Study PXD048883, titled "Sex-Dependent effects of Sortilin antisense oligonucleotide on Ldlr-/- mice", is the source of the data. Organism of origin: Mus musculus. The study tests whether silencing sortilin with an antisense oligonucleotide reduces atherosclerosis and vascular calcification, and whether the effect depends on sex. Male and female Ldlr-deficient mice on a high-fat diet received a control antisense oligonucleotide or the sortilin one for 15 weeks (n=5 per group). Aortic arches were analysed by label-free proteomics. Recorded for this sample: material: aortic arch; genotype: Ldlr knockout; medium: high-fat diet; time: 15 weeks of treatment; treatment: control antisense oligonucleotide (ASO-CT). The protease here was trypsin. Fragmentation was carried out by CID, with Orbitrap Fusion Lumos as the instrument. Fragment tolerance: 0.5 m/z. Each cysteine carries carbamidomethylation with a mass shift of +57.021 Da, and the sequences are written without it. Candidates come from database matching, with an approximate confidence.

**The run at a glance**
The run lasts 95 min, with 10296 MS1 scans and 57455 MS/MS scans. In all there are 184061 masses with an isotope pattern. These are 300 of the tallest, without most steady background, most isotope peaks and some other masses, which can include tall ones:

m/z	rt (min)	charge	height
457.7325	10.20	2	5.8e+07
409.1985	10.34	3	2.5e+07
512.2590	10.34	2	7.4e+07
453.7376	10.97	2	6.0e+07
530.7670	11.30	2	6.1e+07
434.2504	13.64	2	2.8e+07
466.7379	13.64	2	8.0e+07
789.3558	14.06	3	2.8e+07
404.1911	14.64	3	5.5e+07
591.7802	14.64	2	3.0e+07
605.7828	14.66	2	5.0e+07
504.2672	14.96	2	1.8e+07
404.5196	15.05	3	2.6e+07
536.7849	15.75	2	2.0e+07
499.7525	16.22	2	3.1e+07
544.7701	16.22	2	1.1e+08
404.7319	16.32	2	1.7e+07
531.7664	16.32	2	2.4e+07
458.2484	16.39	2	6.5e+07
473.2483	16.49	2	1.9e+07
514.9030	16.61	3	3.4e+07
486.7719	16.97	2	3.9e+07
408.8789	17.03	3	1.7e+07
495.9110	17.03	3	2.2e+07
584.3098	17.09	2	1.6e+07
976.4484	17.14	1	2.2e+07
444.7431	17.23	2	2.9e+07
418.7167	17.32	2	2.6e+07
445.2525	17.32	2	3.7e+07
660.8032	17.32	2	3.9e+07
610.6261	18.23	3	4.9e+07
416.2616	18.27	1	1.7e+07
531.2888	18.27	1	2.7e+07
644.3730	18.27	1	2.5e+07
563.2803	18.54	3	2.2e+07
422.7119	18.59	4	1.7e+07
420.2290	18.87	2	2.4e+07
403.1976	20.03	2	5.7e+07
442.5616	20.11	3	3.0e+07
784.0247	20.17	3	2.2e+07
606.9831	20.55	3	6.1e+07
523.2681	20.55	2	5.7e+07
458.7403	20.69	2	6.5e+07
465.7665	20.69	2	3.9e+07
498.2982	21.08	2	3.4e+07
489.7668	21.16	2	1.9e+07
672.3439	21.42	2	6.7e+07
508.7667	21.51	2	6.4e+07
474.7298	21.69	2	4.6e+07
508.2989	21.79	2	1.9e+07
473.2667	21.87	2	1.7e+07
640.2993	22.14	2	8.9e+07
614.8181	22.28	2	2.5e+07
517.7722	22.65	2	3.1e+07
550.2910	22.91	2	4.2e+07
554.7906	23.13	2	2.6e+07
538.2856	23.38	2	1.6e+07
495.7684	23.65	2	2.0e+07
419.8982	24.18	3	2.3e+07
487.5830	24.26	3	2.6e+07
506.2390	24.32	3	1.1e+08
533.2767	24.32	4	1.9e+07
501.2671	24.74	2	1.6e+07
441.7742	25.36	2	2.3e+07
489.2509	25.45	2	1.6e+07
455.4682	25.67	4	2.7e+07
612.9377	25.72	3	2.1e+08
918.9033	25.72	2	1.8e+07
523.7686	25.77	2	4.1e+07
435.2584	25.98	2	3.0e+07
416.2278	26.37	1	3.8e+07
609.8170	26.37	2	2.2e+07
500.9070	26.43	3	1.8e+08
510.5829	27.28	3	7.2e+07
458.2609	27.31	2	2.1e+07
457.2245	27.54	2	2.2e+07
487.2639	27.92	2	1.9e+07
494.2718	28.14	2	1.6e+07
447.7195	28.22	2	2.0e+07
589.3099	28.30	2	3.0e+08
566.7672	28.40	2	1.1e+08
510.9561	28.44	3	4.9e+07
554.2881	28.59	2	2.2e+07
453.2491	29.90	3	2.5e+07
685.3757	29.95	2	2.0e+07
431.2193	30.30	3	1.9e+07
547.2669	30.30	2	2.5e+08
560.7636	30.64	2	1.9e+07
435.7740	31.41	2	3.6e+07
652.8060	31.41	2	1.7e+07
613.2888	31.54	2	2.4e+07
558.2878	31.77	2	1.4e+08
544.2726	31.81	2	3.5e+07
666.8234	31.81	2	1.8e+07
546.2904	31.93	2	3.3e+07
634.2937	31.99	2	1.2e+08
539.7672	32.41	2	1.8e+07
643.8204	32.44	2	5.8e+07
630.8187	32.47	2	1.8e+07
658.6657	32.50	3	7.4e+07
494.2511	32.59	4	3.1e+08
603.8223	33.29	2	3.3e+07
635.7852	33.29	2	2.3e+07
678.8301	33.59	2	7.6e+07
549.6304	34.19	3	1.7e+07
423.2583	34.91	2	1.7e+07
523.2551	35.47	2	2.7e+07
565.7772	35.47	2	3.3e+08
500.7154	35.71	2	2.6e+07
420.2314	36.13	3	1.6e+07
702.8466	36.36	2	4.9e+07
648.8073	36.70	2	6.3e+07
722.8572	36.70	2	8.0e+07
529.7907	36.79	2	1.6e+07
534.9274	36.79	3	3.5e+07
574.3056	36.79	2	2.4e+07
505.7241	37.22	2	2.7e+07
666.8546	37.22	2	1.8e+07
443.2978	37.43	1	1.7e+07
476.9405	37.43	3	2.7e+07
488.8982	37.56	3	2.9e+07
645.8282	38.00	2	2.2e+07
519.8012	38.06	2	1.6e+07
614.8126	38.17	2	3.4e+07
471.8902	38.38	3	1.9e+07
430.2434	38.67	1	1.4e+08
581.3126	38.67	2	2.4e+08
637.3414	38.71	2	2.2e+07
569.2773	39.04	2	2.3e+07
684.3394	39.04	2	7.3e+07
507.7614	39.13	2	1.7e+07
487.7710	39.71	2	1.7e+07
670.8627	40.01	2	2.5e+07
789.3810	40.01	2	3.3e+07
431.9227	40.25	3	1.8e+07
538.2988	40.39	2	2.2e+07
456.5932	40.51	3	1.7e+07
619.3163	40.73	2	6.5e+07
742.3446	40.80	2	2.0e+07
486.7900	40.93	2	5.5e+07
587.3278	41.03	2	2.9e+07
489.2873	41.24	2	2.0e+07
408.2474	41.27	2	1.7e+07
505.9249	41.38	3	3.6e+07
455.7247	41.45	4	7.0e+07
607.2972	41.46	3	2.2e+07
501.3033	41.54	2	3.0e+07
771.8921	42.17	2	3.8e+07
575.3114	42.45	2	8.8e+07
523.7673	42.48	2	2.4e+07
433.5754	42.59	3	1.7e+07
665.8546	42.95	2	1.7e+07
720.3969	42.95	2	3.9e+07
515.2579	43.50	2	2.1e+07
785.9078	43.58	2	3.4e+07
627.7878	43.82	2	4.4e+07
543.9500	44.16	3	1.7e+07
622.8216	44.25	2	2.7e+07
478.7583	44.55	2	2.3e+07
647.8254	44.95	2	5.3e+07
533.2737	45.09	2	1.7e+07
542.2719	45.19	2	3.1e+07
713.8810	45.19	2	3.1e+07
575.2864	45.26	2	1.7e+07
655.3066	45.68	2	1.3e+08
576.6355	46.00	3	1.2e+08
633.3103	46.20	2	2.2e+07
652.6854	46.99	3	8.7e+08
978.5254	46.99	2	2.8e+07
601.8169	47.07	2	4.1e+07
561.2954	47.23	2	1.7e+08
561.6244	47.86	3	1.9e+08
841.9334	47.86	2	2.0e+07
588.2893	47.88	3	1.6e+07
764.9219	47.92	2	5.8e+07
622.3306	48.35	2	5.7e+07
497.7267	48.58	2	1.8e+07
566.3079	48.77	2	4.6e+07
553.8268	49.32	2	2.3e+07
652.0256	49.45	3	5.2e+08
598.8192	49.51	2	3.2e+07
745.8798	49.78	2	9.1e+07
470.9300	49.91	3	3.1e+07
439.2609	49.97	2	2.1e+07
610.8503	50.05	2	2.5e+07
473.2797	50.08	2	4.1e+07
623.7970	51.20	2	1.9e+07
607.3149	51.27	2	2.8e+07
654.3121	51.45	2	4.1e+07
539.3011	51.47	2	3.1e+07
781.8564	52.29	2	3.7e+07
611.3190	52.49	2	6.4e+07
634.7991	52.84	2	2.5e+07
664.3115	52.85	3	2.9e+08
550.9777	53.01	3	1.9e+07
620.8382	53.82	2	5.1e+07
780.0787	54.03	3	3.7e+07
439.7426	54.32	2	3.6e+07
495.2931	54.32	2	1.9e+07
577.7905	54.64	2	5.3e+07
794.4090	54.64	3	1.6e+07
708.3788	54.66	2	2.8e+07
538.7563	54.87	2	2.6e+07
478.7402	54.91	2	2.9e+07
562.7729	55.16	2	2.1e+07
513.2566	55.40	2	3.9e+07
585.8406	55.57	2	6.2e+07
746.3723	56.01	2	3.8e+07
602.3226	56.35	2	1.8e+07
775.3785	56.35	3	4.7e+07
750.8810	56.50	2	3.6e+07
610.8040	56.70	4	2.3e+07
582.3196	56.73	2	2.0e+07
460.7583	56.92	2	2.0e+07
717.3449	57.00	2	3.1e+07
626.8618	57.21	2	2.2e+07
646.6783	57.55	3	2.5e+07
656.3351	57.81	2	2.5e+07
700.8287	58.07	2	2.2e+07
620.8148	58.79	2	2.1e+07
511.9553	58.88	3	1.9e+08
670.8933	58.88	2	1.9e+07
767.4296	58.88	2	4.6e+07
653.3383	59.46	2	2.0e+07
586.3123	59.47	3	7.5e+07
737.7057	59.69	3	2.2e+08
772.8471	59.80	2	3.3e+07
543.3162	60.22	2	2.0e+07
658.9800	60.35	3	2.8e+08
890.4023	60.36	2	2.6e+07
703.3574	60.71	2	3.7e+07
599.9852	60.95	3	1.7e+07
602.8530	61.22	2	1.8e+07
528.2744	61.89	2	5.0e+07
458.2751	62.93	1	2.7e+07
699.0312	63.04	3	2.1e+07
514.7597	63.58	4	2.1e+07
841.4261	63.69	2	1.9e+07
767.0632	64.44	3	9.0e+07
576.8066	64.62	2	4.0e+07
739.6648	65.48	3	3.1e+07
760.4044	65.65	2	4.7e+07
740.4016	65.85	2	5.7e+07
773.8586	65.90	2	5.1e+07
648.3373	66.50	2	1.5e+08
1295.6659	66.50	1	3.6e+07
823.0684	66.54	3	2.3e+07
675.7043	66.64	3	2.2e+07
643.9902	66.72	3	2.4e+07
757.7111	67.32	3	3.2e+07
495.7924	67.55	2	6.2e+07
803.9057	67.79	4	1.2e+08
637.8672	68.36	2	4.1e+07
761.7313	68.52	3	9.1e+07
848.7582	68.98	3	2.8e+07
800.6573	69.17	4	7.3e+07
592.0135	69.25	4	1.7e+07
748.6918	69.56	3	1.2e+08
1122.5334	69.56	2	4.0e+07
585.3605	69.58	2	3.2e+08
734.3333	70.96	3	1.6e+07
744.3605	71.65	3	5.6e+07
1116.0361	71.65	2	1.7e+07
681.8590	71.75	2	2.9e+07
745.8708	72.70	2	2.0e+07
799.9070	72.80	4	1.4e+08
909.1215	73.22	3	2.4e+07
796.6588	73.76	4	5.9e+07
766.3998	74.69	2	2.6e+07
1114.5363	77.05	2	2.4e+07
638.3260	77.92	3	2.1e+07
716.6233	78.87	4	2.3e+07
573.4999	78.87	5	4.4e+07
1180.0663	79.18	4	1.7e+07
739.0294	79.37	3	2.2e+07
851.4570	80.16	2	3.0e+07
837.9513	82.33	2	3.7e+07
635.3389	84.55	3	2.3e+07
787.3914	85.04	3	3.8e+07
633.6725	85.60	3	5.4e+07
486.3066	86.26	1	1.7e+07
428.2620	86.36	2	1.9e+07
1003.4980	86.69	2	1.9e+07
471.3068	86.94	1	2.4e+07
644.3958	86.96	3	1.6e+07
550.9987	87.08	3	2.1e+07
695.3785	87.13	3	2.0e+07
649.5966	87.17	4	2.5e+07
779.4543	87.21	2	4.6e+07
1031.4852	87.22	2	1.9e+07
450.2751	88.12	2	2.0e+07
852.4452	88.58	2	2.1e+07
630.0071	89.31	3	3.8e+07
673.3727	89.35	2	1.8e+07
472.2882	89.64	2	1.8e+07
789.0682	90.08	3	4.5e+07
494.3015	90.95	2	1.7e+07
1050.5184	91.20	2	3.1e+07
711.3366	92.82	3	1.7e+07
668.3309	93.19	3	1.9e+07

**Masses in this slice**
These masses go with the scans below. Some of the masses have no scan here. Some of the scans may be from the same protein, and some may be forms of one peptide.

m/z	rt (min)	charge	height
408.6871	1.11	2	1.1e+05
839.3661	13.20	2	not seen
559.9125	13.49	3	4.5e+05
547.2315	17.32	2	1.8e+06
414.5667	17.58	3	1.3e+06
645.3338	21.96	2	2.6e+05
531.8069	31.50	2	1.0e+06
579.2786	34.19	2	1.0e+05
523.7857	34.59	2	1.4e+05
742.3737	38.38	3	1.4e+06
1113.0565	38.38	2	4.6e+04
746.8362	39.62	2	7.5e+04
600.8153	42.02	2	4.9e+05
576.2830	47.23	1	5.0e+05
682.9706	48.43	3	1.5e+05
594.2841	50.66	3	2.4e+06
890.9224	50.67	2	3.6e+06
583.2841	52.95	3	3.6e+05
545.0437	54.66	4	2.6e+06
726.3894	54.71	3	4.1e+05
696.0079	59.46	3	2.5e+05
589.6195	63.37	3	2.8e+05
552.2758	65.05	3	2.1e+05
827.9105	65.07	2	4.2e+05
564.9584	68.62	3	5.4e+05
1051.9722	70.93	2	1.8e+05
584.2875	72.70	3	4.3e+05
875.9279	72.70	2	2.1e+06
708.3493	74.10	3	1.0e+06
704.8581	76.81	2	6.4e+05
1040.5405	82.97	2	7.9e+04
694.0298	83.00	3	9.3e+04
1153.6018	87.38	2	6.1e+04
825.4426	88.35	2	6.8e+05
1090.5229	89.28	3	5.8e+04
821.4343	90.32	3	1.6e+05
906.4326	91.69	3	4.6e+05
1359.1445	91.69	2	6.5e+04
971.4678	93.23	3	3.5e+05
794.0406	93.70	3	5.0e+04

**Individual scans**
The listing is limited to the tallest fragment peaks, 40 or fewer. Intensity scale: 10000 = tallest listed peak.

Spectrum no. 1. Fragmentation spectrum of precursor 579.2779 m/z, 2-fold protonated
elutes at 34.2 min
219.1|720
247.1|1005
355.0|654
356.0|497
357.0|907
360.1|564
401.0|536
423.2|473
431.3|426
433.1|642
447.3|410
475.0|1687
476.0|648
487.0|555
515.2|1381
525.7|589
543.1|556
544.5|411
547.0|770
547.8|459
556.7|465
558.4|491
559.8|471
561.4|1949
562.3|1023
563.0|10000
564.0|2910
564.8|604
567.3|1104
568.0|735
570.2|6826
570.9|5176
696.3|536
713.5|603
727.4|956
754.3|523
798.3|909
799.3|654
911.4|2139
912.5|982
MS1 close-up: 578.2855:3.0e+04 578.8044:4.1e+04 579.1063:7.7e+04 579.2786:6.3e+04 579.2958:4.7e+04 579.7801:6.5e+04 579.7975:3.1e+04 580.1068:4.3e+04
Peak assignments:
y3+	423.2
y8++	515.2
b3-NH3+	355.0
Top candidate: QENDTFYIK [95%]
Source protein: Cellular retinoic acid-binding protein 2 (Crabp2, P22935)

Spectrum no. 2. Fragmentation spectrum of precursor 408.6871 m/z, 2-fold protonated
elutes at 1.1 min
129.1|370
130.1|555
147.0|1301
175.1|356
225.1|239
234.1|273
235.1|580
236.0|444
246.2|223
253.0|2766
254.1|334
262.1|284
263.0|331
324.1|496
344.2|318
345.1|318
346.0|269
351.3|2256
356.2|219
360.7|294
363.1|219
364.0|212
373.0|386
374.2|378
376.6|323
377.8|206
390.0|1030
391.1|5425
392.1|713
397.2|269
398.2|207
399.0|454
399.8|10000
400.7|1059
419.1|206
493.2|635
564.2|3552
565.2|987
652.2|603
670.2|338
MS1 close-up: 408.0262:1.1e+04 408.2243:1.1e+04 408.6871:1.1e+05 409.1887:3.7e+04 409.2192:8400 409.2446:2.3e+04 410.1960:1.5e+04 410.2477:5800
Peak assignments:
y1+	147.0
y2+	246.2
y4+	493.2
y5+	564.2
y6++	351.3
b2+	253.0
b3+	324.1
b6+	670.2
y1-H2O+	129.1
y1-NH3+	130.1
b2-H2O+	235.1
b6-H2O+	652.2
a2+	225.1
precursor-H2O++	399.8
y5+ iso1	565.2
Top candidate: DHACSVK [99%]
Source protein: Prostacyclin synthase (Ptgis, O35074)

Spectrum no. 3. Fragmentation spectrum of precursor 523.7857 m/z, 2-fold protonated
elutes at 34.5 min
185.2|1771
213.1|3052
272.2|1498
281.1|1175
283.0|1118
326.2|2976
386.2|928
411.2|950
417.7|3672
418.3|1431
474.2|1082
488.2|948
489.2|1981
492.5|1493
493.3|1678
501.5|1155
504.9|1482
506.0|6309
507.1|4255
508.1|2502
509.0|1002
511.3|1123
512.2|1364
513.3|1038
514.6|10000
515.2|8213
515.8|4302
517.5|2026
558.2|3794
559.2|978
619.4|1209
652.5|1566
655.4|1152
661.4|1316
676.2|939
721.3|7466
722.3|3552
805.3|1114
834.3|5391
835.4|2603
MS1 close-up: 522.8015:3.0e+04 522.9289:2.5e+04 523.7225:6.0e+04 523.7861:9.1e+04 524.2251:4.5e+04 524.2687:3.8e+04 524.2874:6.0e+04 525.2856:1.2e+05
Peak assignments:
y2+	272.2
y3+	386.2
y5+	558.2
y6+	721.3
y7+	834.3
y7++	417.7
y8++	474.2
b2+	213.1
b3+	326.2
b4+	489.2
b6+	661.4
a2+	185.2
precursor-H2O++	514.6
y5+ iso1	559.2
y6+ iso1	722.3
y7+ iso1	835.4
Top candidate: VLIYN[Deamidated]GNPR [95%]
Source protein: Integrin alpha-8 (Itga8, A2ARA8)

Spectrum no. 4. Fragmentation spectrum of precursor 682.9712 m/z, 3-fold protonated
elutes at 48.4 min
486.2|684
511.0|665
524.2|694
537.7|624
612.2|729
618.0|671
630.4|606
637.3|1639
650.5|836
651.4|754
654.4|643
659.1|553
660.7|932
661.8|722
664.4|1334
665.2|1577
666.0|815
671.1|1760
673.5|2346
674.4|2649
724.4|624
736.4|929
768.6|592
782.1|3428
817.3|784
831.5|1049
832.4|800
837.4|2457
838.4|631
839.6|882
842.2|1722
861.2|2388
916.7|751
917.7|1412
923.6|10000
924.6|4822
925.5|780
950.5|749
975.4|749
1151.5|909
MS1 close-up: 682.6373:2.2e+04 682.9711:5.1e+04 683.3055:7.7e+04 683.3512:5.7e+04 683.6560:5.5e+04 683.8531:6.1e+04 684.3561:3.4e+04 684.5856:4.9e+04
Peak assignments: -
Top candidate: no confident match

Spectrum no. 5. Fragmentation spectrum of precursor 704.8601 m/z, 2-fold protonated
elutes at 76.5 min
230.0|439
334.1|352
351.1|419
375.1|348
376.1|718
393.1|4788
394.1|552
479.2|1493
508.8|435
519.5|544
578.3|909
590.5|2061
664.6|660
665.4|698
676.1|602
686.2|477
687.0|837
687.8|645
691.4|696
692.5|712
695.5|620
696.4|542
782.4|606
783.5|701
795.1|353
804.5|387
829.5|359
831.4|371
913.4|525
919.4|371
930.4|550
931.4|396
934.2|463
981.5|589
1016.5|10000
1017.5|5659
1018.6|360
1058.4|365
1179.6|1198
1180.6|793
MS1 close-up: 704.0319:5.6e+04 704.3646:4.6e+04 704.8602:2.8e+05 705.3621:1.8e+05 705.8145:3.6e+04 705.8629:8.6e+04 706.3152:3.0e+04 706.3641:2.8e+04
Peak assignments:
y3+	351.1
y5+	479.2
y6+	578.3
y7+	691.4
y8+	804.5
y10+	1016.5
y10++	508.8
y11+	1179.6
y11++	590.5
b2+	230.0
b3+	393.1
b7+	831.4
b8+	930.4
b10+	1058.4
y3-NH3+	334.1
b3-H2O+	375.1
b3-NH3+	376.1
b8-NH3+	913.4
b3+ iso1	394.1
b8+ iso1	931.4
y10+ iso1	1017.5
y11+ iso1	1180.6
Top candidate: NDYPDLLVGAFGK [99%]
Source protein: Integrin alpha-8 (Itga8, A2ARA8)

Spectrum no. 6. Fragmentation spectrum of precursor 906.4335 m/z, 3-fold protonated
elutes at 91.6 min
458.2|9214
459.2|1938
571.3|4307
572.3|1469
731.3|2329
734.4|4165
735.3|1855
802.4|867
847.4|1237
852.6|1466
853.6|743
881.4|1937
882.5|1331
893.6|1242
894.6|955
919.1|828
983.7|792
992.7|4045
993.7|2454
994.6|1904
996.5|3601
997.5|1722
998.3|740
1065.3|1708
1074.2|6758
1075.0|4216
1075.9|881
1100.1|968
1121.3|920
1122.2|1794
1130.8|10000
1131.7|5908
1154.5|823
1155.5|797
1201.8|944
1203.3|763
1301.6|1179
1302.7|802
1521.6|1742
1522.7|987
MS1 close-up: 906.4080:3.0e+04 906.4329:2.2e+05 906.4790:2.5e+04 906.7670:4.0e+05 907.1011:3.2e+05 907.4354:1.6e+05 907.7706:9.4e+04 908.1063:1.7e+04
Peak assignments:
y4+	458.2
y5+	571.3
y6+	734.4
y7+	881.4
y8+	996.5
b8+	847.4
b11+	1154.5
b12+	1301.6
b14+	1521.6
b17++	919.1
b18++	992.7
b19++	1074.2
b20++	1130.8
b16-H2O++	852.6
b18-H2O++	983.7
y4+ iso1	459.2
y5+ iso1	572.3
y6+ iso1	735.3
y7+ iso1	882.5
y8+ iso1	997.5
b14+ iso1	1522.7
Top candidate: LTVYSGPEGSYFGYSLDFYIPDAR [90%]
Source protein: Integrin alpha-8 (Itga8, A2ARA8)

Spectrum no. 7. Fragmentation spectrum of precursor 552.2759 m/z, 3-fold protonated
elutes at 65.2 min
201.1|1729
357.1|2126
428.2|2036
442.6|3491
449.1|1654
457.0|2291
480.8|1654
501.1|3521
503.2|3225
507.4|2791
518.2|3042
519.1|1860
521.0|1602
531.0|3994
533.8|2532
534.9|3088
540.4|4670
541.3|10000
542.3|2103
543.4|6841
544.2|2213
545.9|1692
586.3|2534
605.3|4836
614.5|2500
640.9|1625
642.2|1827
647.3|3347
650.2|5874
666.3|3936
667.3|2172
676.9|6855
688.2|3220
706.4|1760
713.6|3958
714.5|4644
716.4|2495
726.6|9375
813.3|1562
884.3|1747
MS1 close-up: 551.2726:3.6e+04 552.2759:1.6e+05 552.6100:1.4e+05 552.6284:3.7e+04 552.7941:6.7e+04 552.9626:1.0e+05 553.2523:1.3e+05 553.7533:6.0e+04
Peak assignments:
y4+	503.2
y5+	666.3
y6+	813.3
y7+	884.3
y7++	442.6
y8++	507.4
y10++	614.5
y11++	650.2
y12++	713.6
b3+	357.1
b4+	428.2
b5+	541.3
b6+	642.2
y11-H2O++	640.9
a2+	201.1
b5+ iso1	542.3
y5+ iso1	667.3
Top candidate: DLQALTEAM[Oxidation]YTNLR [99%]
Source protein: Prostacyclin synthase (Ptgis, O35074)

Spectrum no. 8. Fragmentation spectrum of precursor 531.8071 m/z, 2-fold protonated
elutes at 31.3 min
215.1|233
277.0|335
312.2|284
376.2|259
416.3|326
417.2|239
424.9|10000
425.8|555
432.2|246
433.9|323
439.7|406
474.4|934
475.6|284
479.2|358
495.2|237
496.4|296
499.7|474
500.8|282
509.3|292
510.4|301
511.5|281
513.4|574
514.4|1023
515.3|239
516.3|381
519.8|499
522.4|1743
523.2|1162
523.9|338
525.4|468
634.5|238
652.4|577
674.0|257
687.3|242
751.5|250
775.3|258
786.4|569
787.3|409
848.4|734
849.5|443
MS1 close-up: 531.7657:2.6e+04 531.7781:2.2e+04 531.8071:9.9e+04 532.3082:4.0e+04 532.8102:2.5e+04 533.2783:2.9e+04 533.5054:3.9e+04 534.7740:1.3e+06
Peak assignments:
y5+	652.4
y7+	848.4
y7++	424.9
y8++	474.4
b2+	215.1
b5+	510.4
precursor-H2O++	522.4
y7+ iso1	849.5
Top candidate: DVPVVQLHR [99%]
Source protein: Integrin alpha-8 (Itga8, A2ARA8)

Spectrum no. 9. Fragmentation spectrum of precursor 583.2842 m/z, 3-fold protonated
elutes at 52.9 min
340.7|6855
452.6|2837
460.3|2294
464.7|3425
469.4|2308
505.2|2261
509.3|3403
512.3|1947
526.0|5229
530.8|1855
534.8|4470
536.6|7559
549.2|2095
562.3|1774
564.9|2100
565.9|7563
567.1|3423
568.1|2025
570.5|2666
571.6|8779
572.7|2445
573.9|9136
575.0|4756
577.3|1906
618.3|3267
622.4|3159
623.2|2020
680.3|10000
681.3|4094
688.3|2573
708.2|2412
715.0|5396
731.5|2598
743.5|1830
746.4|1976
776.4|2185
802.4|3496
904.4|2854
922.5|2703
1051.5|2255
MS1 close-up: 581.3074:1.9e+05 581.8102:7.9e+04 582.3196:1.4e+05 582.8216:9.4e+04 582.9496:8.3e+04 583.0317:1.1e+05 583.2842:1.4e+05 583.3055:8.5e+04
Peak assignments:
y6+	680.3
y6++	340.7
y8+	922.5
y9+	1051.5
y12++	708.2
b9++	534.8
y7-NH3+	776.4
b8-H2O++	469.4
b9-H2O++ or y9++	526.0
precursor-H2O+++	577.3
y6+ iso1	681.3
Top candidate: QGFNHLEELPSFSSR [90%]
Source protein: [F-actin]-monooxygenase MICAL2 (Mical2, Q8BML1)

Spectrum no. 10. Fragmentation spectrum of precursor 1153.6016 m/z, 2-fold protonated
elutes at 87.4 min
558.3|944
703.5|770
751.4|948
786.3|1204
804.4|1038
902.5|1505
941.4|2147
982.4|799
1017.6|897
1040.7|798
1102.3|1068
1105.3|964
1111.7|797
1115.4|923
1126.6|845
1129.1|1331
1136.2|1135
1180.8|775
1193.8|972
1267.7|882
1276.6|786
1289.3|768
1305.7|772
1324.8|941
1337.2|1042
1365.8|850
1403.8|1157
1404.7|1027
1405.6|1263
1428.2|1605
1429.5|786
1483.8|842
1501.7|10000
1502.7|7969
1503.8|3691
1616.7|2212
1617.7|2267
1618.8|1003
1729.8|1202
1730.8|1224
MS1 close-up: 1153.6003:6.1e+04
Peak assignments:
y7+	902.5
y8+	1017.6
y9+	1180.8
y10+	1267.7
y11+	1404.7
y12+	1501.7
y12++	751.4
y13+	1616.7
y14+	1729.8
b7+	804.4
b12+	1403.8
b5-H2O+	558.3
b7-H2O+	786.3
y12+ iso1	1502.7
y13+ iso1	1617.7
y14+ iso1	1730.8
Top candidate: YVTVLLDPHSYDTVVWELR via the M+1 peak [90%]
Source protein: Prostacyclin synthase (Ptgis, O35074)

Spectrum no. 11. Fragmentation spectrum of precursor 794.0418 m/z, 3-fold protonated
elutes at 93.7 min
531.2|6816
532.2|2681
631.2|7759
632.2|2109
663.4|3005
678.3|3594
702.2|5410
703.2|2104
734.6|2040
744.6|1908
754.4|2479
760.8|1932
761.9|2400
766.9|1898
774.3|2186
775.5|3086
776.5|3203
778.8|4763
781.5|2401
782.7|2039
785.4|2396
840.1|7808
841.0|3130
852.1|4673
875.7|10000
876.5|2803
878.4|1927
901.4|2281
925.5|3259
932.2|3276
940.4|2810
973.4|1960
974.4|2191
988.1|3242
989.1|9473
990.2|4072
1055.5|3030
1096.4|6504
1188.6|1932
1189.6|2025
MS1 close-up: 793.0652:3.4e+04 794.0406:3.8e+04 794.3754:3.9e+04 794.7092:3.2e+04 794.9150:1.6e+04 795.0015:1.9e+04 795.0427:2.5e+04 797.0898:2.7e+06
Peak assignments:
y5+	531.2
y6+	678.3
y8+	940.4
y9+	1055.5
y12++	734.6
y14++	840.1
y15++	875.7
y16++	932.2
y17++	989.1
y19++	1096.4
b5+	631.2
b6+	702.2
b11++	663.4
b13++	778.8
b14++	852.1
b15++	925.5
b16++	974.4
y5+ iso1	532.2
b5+ iso1	632.2
b6+ iso1	703.2
Top candidate: [Acetyl]-M[Oxidation]DVNLAPLRAWDDFFPGSDR [99%]
Source protein: PRA1 family protein 3 (Arl6ip5, Q8R5J9)

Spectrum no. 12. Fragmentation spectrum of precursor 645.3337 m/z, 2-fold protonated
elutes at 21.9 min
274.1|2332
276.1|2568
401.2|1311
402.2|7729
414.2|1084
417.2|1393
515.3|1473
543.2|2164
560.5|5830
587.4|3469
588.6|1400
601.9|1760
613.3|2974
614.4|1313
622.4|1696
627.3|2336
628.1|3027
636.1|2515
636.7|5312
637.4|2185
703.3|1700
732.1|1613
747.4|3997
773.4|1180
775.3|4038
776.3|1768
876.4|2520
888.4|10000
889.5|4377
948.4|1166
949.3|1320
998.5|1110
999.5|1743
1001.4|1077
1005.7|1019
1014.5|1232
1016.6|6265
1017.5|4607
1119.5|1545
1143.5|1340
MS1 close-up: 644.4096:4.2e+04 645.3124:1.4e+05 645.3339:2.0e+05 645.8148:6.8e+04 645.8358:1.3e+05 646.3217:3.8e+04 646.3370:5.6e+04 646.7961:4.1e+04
Peak assignments:
y2+	276.1
y7+	888.4
b4+	402.2
b7+	773.4
b9+	1014.5
b10+	1143.5
b6-NH3+	627.3
precursor-H2O++	636.7
y7+ iso1	889.5
Top candidate: AQSDELEKIEK [50%]; alternatively TNWISRDAAQK [5%]
More than one peptide fits the precursor and some of the fragments.
Source protein: Formin-2 (Fmn2, Q9JL04), if the peptide is right

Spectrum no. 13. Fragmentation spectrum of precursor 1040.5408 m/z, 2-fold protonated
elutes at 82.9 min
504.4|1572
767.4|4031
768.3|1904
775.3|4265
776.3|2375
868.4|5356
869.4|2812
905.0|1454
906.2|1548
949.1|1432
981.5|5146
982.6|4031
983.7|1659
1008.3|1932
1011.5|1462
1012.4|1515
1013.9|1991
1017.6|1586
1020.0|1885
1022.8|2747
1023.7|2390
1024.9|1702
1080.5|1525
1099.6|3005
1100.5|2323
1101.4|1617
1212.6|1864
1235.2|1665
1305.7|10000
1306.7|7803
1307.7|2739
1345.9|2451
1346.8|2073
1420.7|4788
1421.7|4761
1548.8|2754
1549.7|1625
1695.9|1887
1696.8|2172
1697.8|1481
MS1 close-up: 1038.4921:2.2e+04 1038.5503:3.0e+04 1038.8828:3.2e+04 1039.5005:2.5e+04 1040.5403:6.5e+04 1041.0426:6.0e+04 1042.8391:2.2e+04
Peak assignments:
y7+	767.4
y8+	868.4
y9+	981.5
y10+	1080.5
y12+	1305.7
y13+	1420.7
y14+	1548.8
y15+	1695.9
y16++	905.0
b7+	775.3
b10+	1099.6
b11+	1212.6
a5+	504.4
y7+ iso1	768.3
b7+ iso1	776.3
y8+ iso1	869.4
y9+ iso1	982.6
b10+ iso1	1100.5
y12+ iso1	1306.7
y13+ iso1	1421.7
y14+ iso1	1549.7
y15+ iso1	1696.8
Top candidate: SALLFQDPQVLTGTETFGR [99%]
Source protein: Integrin alpha-8 (Itga8, A2ARA8)

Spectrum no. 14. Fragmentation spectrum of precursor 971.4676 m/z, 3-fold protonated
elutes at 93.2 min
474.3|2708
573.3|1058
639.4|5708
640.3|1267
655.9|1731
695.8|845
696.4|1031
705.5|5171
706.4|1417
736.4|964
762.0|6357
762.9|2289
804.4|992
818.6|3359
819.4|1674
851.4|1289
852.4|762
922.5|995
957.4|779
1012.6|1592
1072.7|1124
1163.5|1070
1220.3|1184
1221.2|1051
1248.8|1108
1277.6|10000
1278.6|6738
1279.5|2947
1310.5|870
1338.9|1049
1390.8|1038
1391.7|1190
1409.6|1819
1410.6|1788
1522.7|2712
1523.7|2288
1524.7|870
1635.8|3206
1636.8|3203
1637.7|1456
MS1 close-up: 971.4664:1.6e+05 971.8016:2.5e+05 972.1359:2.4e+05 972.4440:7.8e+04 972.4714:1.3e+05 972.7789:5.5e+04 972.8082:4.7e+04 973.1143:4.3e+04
Peak assignments:
y4+	474.3
y5+	573.3
y6+	736.4
y7+	851.4
y8+	922.5
y11+	1277.6
y11++	639.4
y12+	1390.8
b11+	1163.5
b12+	1310.5
b12++	655.9
b13+	1409.6
b13++	705.5
b14+	1522.7
b14++	762.0
b15+	1635.8
b15++	818.6
b22++	1220.3
b23++	1248.8
y7+ iso1	852.4
y11+ iso1	1278.6
b13+ iso1	1410.6
b14+ iso1	1523.7
b15+ iso1	1636.8
Top candidate: NEGEGAYEAELFVIIPEEADYVGIER [90%]
Source protein: Integrin alpha-8 (Itga8, A2ARA8)

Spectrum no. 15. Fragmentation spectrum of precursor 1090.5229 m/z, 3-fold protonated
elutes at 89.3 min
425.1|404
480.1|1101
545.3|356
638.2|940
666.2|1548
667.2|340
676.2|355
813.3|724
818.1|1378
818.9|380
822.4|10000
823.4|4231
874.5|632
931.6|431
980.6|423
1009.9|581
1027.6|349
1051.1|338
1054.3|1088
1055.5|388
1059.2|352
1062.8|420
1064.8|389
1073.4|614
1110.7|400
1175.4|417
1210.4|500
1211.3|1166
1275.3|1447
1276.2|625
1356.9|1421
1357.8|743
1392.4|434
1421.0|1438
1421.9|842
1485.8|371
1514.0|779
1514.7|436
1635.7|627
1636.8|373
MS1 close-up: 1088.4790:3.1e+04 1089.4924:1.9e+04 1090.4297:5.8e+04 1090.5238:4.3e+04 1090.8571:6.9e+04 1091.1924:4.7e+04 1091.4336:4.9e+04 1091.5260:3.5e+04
Peak assignments:
y14++	818.1
y15++	874.5
y17++	980.6
y18++	1054.3
y19++	1110.7
y20++	1175.4
y22++	1275.3
y23++	1356.9
y25++	1421.0
y27++	1514.0
b15+	1635.7
y7-H2O+	813.3
a8+	822.4
b15+ iso1	1636.8
Top candidate: NEGEGAYEAELFVIIPEEADYVGIERN[Deamidated]NK [40%]; alternatively NEGEGAYEAELFVIIPEEADYVGIERNN[Deamidated]K [40%]
Localization is not certain.
Source protein: Integrin alpha-8 (Itga8, A2ARA8), if the peptide is right

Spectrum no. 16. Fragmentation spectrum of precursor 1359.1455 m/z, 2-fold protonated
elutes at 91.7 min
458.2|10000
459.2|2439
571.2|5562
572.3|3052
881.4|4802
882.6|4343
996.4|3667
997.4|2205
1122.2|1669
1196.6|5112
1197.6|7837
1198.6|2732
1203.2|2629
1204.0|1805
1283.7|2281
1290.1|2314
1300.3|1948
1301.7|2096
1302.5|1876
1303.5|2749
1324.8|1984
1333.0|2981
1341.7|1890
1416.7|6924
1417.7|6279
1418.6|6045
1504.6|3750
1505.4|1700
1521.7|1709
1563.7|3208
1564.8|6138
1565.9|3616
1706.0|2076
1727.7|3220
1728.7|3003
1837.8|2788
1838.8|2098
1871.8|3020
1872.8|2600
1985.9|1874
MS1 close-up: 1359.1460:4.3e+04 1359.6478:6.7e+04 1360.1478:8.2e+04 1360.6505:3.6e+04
Same neutral mass as scan 6, at another charge and at about the same time. Recurring here: that scan's b12+, b14+, y4+, y5+, y7+ and y8+.
Peak assignments:
y4+	458.2
y5+	571.2
y7+	881.4
y8+	996.4
y10+	1196.6
y12+	1416.7
y13+	1563.7
b12+	1301.7
b14+	1521.7
y11-H2O+	1341.7
y8+ iso1	997.4
b12+ iso1	1302.5
y12+ iso1	1417.7
Top candidate: LTVYSGPEGSYFGYSLDFYIPDAR [90%]
Source protein: Integrin alpha-8 (Itga8, A2ARA8)

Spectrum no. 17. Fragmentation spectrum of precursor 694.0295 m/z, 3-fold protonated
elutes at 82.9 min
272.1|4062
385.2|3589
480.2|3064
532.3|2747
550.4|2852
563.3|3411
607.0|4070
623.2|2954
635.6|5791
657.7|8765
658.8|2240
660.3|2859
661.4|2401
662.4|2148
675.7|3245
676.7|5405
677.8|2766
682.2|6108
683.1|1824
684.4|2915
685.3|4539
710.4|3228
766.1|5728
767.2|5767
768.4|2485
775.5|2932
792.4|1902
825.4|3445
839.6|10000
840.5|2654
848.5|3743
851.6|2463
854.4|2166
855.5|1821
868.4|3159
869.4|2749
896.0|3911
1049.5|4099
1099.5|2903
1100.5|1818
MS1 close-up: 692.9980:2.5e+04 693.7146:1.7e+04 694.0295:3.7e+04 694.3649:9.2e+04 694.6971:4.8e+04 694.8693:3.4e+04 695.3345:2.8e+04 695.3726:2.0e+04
Same neutral mass as scan 13, at another charge and at about the same time. The peaks in common include that scan's b10+, y7+ and y8+.
Peak assignments:
y4+	480.2
y6+	710.4
y7+	767.2
y8+	868.4
y15++	848.5
b3+	272.1
b4+	385.2
b5+	532.3
b6+	660.3
b10+	1099.5
b10++	550.4
b11++	607.0
b12++	657.7
b16++	851.6
b8-H2O+	854.4
b15-H2O++ or b15-NH3++	792.4
y7+ iso1	768.4
b10+ iso1	1100.5
Top candidate: SALLFQDPQVLTGTETFGR [99%]
Source protein: Integrin alpha-8 (Itga8, A2ARA8)

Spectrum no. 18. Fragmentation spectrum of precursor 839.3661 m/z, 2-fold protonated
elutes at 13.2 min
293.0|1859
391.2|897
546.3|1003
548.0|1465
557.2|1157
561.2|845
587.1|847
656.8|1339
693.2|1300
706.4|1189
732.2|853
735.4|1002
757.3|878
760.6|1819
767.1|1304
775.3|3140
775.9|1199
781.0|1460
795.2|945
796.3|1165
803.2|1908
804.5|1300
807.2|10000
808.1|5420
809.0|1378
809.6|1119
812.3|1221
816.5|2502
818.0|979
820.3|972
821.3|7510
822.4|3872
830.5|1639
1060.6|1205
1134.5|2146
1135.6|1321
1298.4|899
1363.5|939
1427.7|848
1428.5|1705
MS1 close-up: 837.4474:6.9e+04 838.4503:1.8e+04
Peak assignments:
y11+	1298.4
y12+	1427.7
b7+	812.3
precursor-H2O++	830.5
Top candidate: HLEEM[Oxidation]GVSEEM[Oxidation]QAR [60%]
Source protein: Prostacyclin synthase (Ptgis, O35074), if the peptide is right

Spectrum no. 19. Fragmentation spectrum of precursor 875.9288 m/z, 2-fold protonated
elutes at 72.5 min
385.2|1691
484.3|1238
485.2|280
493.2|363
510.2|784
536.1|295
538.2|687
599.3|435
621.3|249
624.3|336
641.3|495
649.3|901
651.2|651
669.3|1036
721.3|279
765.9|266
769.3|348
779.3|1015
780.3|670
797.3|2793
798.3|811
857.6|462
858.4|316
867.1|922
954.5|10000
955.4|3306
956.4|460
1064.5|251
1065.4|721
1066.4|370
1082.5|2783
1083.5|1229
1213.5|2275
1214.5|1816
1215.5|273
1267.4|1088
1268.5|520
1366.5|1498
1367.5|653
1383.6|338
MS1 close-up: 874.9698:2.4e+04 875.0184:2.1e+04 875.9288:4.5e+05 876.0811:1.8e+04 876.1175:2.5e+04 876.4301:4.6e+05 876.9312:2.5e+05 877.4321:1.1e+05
Peak assignments:
y3+	385.2
y4+	484.3
y5+	599.3
y8+	954.5
y9+	1082.5
y10+	1213.5
y12+	1383.6
y13++	765.9
b5+	538.2
b6+	669.3
b7+	797.3
b11+	1267.4
b12+	1366.5
y9-H2O+	1064.5
y9-NH3+	1065.4
b6-H2O+	651.2
b7-H2O+	779.3
a5+	510.2
a6+	641.3
a7+	769.3
precursor-H2O++	867.1
y4+ iso1	485.2
b7+ iso1	798.3
y8+ iso1	955.4
y9-NH3+ iso1	1066.4
y9+ iso1	1083.5
y10+ iso1	1214.5
b11+ iso1	1268.5
b12+ iso1	1367.5
Top candidate: YGFGLMQPEEDVPIR [99%]
Source protein: Prostacyclin synthase (Ptgis, O35074)

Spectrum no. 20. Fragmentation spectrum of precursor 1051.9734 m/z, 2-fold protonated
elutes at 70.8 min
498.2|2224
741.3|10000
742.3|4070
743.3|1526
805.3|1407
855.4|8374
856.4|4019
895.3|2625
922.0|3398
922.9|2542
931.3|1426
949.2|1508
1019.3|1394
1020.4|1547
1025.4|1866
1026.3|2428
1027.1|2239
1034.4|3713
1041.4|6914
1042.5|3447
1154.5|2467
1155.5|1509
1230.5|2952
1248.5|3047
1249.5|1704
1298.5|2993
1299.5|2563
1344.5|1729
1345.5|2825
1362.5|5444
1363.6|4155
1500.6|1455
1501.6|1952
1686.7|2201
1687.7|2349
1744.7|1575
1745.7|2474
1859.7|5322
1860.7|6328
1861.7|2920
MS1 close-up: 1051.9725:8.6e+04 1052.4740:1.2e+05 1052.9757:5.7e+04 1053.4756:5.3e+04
Peak assignments: -
Top candidate: no reliable match

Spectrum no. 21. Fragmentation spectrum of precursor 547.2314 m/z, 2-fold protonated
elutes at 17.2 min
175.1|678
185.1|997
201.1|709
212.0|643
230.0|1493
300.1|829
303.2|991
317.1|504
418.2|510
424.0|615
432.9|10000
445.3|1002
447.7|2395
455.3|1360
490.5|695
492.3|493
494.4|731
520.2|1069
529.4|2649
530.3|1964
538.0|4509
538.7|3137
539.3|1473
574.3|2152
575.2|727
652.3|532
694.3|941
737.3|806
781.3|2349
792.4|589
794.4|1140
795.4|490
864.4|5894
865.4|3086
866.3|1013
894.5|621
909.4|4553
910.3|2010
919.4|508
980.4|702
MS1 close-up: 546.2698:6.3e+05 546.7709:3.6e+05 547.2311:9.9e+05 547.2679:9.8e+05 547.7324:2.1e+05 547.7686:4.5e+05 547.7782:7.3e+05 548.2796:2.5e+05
Peak assignments:
y1+	175.1
y5+	652.3
y7+	864.4
y7++	432.9
b2+	230.0
b8+	919.4
b2-H2O+	212.0
precursor-H2O++	538.0
y7+ iso1	865.4
Top candidate: DNPDSNFER [95%]
Source protein: Integrin alpha-8 (Itga8, A2ARA8)

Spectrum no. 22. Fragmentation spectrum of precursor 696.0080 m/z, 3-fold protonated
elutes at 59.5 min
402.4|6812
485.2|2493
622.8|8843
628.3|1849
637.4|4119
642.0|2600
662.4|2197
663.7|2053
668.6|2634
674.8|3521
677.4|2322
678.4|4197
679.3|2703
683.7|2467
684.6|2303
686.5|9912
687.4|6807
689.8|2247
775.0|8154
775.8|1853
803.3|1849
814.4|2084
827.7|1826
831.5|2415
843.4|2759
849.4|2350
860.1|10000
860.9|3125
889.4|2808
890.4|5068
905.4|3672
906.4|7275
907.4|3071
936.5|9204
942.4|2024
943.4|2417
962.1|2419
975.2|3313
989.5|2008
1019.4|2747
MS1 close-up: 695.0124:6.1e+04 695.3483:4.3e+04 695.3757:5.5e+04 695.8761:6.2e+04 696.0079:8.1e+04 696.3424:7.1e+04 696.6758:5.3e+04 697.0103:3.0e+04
Peak assignments:
y6+	803.3
y6++	402.4
y10++	637.4
y12++	775.0
y13++	831.5
y14++	860.1
y15+++	622.8
y16++	962.1
y5-H2O+	686.5
y16+++ or b11++	642.0
Top candidate: YGFGLM[Oxidation]QPEEDVPIRYR [90%]
Source protein: Prostacyclin synthase (Ptgis, O35074)

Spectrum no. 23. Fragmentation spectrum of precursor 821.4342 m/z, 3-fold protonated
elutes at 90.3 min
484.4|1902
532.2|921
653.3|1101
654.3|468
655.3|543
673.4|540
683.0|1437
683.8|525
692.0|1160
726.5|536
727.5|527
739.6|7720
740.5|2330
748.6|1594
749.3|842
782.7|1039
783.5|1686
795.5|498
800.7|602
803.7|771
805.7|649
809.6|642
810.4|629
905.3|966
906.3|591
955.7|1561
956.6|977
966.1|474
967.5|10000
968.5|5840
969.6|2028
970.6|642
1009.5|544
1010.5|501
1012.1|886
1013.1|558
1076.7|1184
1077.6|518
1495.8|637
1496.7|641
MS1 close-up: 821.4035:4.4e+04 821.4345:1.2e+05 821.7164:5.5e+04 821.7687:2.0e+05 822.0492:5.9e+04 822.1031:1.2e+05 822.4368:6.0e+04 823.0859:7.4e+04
Peak assignments:
y6+	726.5
y7+	783.5
y9+	967.5
y9++	484.4
y12++	655.3
y17++	905.3
b6+	653.3
b9+	1009.5
b13++	692.0
b14+	1495.8
b14++	748.6
b13-H2O++	683.0
b14-H2O++	739.6
a8+	795.5
b6+ iso1	654.3
y9+ iso1	968.5
b14+ iso1	1496.7
Top candidate: PSQVLQGIWGSQTIPSGFGFSLR [90%]
Source protein: Integrin alpha-8 (Itga8, A2ARA8)

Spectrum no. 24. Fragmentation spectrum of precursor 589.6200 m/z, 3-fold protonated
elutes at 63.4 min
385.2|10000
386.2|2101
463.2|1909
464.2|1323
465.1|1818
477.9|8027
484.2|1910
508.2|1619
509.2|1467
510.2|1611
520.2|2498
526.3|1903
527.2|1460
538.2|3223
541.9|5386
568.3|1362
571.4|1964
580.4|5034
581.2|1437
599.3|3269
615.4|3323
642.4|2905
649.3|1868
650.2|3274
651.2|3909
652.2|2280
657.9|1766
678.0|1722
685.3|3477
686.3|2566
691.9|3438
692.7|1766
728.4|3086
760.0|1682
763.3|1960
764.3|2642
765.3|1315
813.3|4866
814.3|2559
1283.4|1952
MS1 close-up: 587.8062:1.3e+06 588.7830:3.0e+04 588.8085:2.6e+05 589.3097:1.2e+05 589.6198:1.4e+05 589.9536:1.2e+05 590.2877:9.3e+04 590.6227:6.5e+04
Against scan 19, this peptide measures about 16.00 Da heavier. The peaks in common include that scan's b5+, y3+, y4+ and y5+. Shifted by that mass: scan 19's b6+ to 685.3, b7+ to 813.3, b11+ to 1283.4.
Peak assignments:
y3+	385.2
y4+	484.2
y5+	599.3
y6+	728.4
y8++	477.9
y9++	541.9
y10++	615.4
b5+	538.2
b6+	685.3
b7+	813.3
b11+	1283.4
b11++	642.4
b12++	691.9
a5+	510.2
b5-H2O+ or b9++	520.2
y3+ iso1	386.2
b7+ iso1	814.3
Top candidate: YGFGLM[Oxidation]QPEEDVPIR [99%]
Source protein: Prostacyclin synthase (Ptgis, O35074)

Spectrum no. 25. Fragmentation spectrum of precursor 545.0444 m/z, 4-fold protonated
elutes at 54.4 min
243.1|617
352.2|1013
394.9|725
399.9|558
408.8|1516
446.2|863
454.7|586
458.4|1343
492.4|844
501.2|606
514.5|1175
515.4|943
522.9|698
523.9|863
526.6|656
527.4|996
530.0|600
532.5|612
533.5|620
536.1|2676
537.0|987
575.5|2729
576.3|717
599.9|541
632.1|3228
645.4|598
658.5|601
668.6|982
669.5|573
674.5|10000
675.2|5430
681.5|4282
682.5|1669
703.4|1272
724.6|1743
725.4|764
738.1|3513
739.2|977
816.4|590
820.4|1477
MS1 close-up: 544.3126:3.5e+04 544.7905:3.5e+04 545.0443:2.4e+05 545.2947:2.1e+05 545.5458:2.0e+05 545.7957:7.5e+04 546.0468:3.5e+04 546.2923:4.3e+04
Peak assignments:
y10++	632.1
y11++	681.5
y11+++	454.7
y12++	738.1
y12+++	492.4
y15+++	599.9
y17+++	674.5
b7+	703.4
b7++	352.2
b8+	816.4
b8++	408.8
b9++	458.4
y9++ or b6+	575.5
Top candidate: GVSHPPQIVLPIHNWEPEK [99%]
Source protein: Integrin alpha-8 (Itga8, A2ARA8)

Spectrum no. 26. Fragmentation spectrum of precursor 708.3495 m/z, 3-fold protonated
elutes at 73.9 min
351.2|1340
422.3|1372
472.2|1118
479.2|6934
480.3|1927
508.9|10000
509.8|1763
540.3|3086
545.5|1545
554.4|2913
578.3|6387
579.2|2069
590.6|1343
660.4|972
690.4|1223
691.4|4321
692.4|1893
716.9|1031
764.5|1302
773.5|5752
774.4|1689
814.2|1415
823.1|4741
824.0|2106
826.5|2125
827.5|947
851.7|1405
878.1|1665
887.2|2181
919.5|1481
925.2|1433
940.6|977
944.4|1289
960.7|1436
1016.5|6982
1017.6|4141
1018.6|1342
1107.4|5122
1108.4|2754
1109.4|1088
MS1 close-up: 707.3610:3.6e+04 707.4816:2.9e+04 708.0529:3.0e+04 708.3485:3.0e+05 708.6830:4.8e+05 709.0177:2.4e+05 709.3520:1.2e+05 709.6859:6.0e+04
Compared with scan 5, the neutral mass is about 714.32 Da heavier. The peaks in common include scan 5's y3+, y5+, y6+, y7+, y10+, y10++ and y11++. Moved by the same mass: scan 5's b2+ to 944.4 (b9+ here), b3+ to 1107.4 (b10+ here).
Peak assignments:
y3+	351.2
y4+	422.3
y5+	479.2
y6+	578.3
y7+	691.4
y9+	919.5
y10+	1016.5
y10++	508.9
y11++	590.6
y15++	826.5
y17++	940.6
b5+	472.2
b9+	944.4
b10+	1107.4
b10++	554.4
b12++	660.4
b13++	716.9
b14++	773.5
b15++	823.1
b16++	851.7
b17++	887.2
b18++	960.7
b14-H2O++	764.5
b17-H2O++	878.1
y5+ iso1	480.3
y6+ iso1	579.2
y7+ iso1	692.4
y10+ iso1	1017.6
b10+ iso1	1108.4
Top candidate: GDADIDKNDYPDLLVGAFGK [99%]
Source protein: Integrin alpha-8 (Itga8, A2ARA8)

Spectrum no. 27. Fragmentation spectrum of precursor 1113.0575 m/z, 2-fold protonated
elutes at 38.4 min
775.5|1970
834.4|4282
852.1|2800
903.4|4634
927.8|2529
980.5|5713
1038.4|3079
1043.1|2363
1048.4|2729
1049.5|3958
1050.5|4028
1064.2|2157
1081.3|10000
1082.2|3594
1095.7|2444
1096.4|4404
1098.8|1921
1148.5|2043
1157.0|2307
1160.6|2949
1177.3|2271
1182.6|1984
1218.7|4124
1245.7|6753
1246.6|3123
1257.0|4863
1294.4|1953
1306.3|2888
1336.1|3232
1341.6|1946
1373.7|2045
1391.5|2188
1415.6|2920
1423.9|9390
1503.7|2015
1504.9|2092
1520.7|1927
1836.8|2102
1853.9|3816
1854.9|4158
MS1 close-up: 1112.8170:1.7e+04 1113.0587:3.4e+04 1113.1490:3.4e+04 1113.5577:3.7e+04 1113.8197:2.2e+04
Peak assignments:
y7+	834.4
y9+	1049.5
y10+	1148.5
y11+	1245.7
y12+	1373.7
b8+	980.5
b12+	1391.5
b16+	1853.9
b13-H2O+	1520.7
b16-NH3+	1836.8
y11+ iso1	1246.6
b16+ iso1	1854.9
Top candidate: HTVWQAEQPVSQM[Oxidation]TTLPQK [90%]
Source protein: Prostacyclin synthase (Ptgis, O35074)

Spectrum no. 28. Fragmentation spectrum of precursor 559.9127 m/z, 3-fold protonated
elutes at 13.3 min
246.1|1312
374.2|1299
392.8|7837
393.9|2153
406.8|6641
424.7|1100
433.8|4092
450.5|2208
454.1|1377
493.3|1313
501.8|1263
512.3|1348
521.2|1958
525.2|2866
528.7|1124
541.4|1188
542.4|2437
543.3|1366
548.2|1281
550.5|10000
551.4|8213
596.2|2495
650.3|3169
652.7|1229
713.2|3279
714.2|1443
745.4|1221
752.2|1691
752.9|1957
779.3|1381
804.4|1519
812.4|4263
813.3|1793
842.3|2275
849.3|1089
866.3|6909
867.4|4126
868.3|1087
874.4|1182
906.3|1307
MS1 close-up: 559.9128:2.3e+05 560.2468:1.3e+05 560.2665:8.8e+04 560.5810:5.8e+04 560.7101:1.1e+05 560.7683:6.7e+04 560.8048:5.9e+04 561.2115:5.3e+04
Peak assignments:
y2+	246.1
y3+	374.2
y4+	521.2
y5+	650.3
y6+	779.3
y7+	866.3
y7++	433.8
b6+	713.2
b7+	812.4
b7++	406.8
b8++	450.5
b11++	652.7
b13++	752.2
y7-NH3+	849.3
y7-H2O++	424.7
b7+ iso1	813.3
y7+ iso1	867.4
Top candidate: HLEEM[Oxidation]GVSEEM[Oxidation]QAR [99%]
Source protein: Prostacyclin synthase (Ptgis, O35074)

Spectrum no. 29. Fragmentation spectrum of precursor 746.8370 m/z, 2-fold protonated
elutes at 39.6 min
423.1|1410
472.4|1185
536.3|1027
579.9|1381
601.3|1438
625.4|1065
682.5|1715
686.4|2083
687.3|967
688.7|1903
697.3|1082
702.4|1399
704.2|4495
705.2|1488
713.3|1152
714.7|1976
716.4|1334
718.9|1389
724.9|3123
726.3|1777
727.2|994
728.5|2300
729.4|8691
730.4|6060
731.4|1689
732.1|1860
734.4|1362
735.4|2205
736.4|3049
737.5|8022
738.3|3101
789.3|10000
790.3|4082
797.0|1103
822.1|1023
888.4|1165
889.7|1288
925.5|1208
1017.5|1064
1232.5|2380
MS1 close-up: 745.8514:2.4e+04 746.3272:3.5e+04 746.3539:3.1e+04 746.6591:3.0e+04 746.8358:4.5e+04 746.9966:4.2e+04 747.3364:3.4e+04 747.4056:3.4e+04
Peak assignments:
y6+	789.3
y7+	888.4
y8+	1017.5
y10+	1232.5
b6+	704.2
b6-H2O+	686.4
precursor-H2O++	737.5
b6+ iso1	705.2
y6+ iso1	790.3
Top candidate: LM[Oxidation]SQEVPEDWDK [75%]
Source protein: Protein disulfide-isomerase (P4hb, P09103), if the peptide is right

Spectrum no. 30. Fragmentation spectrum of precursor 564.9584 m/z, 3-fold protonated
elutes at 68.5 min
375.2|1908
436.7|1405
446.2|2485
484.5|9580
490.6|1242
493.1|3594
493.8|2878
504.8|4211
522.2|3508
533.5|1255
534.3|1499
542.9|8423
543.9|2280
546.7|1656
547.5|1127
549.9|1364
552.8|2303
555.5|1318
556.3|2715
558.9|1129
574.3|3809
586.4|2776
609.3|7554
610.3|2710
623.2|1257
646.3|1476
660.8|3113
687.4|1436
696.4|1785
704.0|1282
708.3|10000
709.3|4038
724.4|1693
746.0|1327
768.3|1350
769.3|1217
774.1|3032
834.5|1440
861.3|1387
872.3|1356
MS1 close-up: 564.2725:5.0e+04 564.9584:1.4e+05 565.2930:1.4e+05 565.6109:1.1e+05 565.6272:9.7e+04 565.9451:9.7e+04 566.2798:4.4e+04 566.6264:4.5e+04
Peak assignments:
y3+	375.2
y4+	522.2
y5+	609.3
y6+	708.3
y9++	490.6
y10++	546.7
b8+	872.3
b8++	436.7
b9++	493.1
b10++	542.9
b11++	586.4
b13++	724.4
b14++	774.1
b9-H2O++	484.5
y5+ iso1	610.3
y6+ iso1	709.3
Top candidate: NDHYALASLVSFEVK [99%]
Source protein: Integrin alpha-8 (Itga8, A2ARA8)

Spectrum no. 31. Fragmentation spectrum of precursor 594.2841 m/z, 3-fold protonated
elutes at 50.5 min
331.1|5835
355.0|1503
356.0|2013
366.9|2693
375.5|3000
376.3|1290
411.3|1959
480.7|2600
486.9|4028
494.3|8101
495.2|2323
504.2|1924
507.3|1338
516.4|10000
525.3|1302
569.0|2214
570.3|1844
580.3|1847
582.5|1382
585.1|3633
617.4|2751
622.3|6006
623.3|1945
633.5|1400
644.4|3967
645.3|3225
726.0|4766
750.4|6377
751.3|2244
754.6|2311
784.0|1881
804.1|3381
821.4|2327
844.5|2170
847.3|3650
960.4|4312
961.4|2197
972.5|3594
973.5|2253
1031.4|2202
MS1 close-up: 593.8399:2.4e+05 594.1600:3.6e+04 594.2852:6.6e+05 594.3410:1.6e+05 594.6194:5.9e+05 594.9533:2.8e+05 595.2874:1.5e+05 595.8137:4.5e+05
Peak assignments:
y3+	331.1
y4+	494.3
y5+	622.3
y6+	750.4
y7+	821.4
y7++	411.3
y9++	525.3
y10++	569.0
y11++	633.5
y14++	784.0
b8+	847.3
b9+	960.4
b9++	480.7
b10+	1031.4
b10++	516.4
b11++	580.3
b12++	644.4
b13++	726.0
b14++	754.6
b15++	804.1
b10-H2O++	507.3
y4+ iso1	495.2
y5+ iso1	623.3
y6+ iso1	751.3
b9+ iso1	961.4
Top candidate: VDATEESDLAQQYGVR [99%]
Source protein: Protein disulfide-isomerase (P4hb, P09103)

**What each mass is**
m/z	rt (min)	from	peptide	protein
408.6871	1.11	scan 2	DHACSVK	Ptgis
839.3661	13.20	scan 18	HLEEM[Oxidation]GVSEEM[Oxidation]QAR (uncertain)	Ptgis, if the peptide is right
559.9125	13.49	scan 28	HLEEM[Oxidation]GVSEEM[Oxidation]QAR	Ptgis
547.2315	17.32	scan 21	DNPDSNFER	Itga8
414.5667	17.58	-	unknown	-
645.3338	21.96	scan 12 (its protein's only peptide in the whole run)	AQSDELEKIEK (uncertain)	Fmn2, if the peptide is right (rests on one peptide)
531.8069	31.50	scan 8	DVPVVQLHR	Itga8
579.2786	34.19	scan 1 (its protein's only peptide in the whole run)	QENDTFYIK	Crabp2 (rests on one peptide)
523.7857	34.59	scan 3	VLIYN[Deamidated]GNPR	Itga8
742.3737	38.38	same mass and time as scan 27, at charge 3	HTVWQAEQPVSQM[Oxidation]TTLPQK	Ptgis
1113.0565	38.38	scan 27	HTVWQAEQPVSQM[Oxidation]TTLPQK	Ptgis
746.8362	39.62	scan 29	LM[Oxidation]SQEVPEDWDK (uncertain)	P4hb, if the peptide is right
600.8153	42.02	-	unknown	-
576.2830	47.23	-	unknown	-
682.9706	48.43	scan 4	unknown	-
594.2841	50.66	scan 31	VDATEESDLAQQYGVR	P4hb
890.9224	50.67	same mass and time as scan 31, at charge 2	VDATEESDLAQQYGVR	P4hb
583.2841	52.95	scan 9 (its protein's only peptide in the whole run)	QGFNHLEELPSFSSR	Mical2 (rests on one peptide)
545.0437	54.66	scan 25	GVSHPPQIVLPIHNWEPEK	Itga8
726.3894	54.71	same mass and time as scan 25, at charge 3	GVSHPPQIVLPIHNWEPEK	Itga8
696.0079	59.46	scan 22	YGFGLM[Oxidation]QPEEDVPIRYR	Ptgis
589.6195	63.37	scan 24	YGFGLM[Oxidation]QPEEDVPIR	Ptgis
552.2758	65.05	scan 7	DLQALTEAM[Oxidation]YTNLR	Ptgis
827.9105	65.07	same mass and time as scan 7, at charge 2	DLQALTEAM[Oxidation]YTNLR	Ptgis
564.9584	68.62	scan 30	NDHYALASLVSFEVK	Itga8
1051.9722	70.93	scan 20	unknown	-
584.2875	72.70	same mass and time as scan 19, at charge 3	YGFGLMQPEEDVPIR	Ptgis
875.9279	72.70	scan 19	YGFGLMQPEEDVPIR	Ptgis
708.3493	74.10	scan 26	GDADIDKNDYPDLLVGAFGK	Itga8
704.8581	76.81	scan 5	NDYPDLLVGAFGK	Itga8
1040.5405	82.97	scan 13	SALLFQDPQVLTGTETFGR	Itga8
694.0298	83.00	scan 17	SALLFQDPQVLTGTETFGR	Itga8
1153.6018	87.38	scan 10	YVTVLLDPHSYDTVVWELR via the M+1 peak	Ptgis
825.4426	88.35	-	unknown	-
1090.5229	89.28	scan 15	NEGEGAYEAELFVIIPEEADYVGIERN[Deamidated]NK (only a guess)	Itga8, if the peptide is right
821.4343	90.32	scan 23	PSQVLQGIWGSQTIPSGFGFSLR	Itga8
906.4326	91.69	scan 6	LTVYSGPEGSYFGYSLDFYIPDAR	Itga8
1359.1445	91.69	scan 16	LTVYSGPEGSYFGYSLDFYIPDAR	Itga8
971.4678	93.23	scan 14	NEGEGAYEAELFVIIPEEADYVGIER	Itga8
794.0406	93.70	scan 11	[Acetyl]-M[Oxidation]DVNLAPLRAWDDFFPGSDR	Arl6ip5

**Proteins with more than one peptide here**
- Scans 2, 7, 10, 19, 22, 24, 27 and 28: 7 peptides of Prostacyclin synthase (Ptgis, O35074). These scans cover residues 74-92, 133-146, 229-235, 263-276, 316-334 and 482-498 of its 501 residues. Scan 18 may belong here too.
- Scans 3, 5, 6, 8, 13, 14, 16, 17, 21, 23, 25, 26 and 30: 11 peptides of Integrin alpha-8 (Itga8, A2ARA8). These scans cover residues 45-68, 366-384, 418-426, 432-474, 677-702, 767-775, 790-808, 906-914 and 962-976 of its 1062 residues. Scan 15 may belong here too.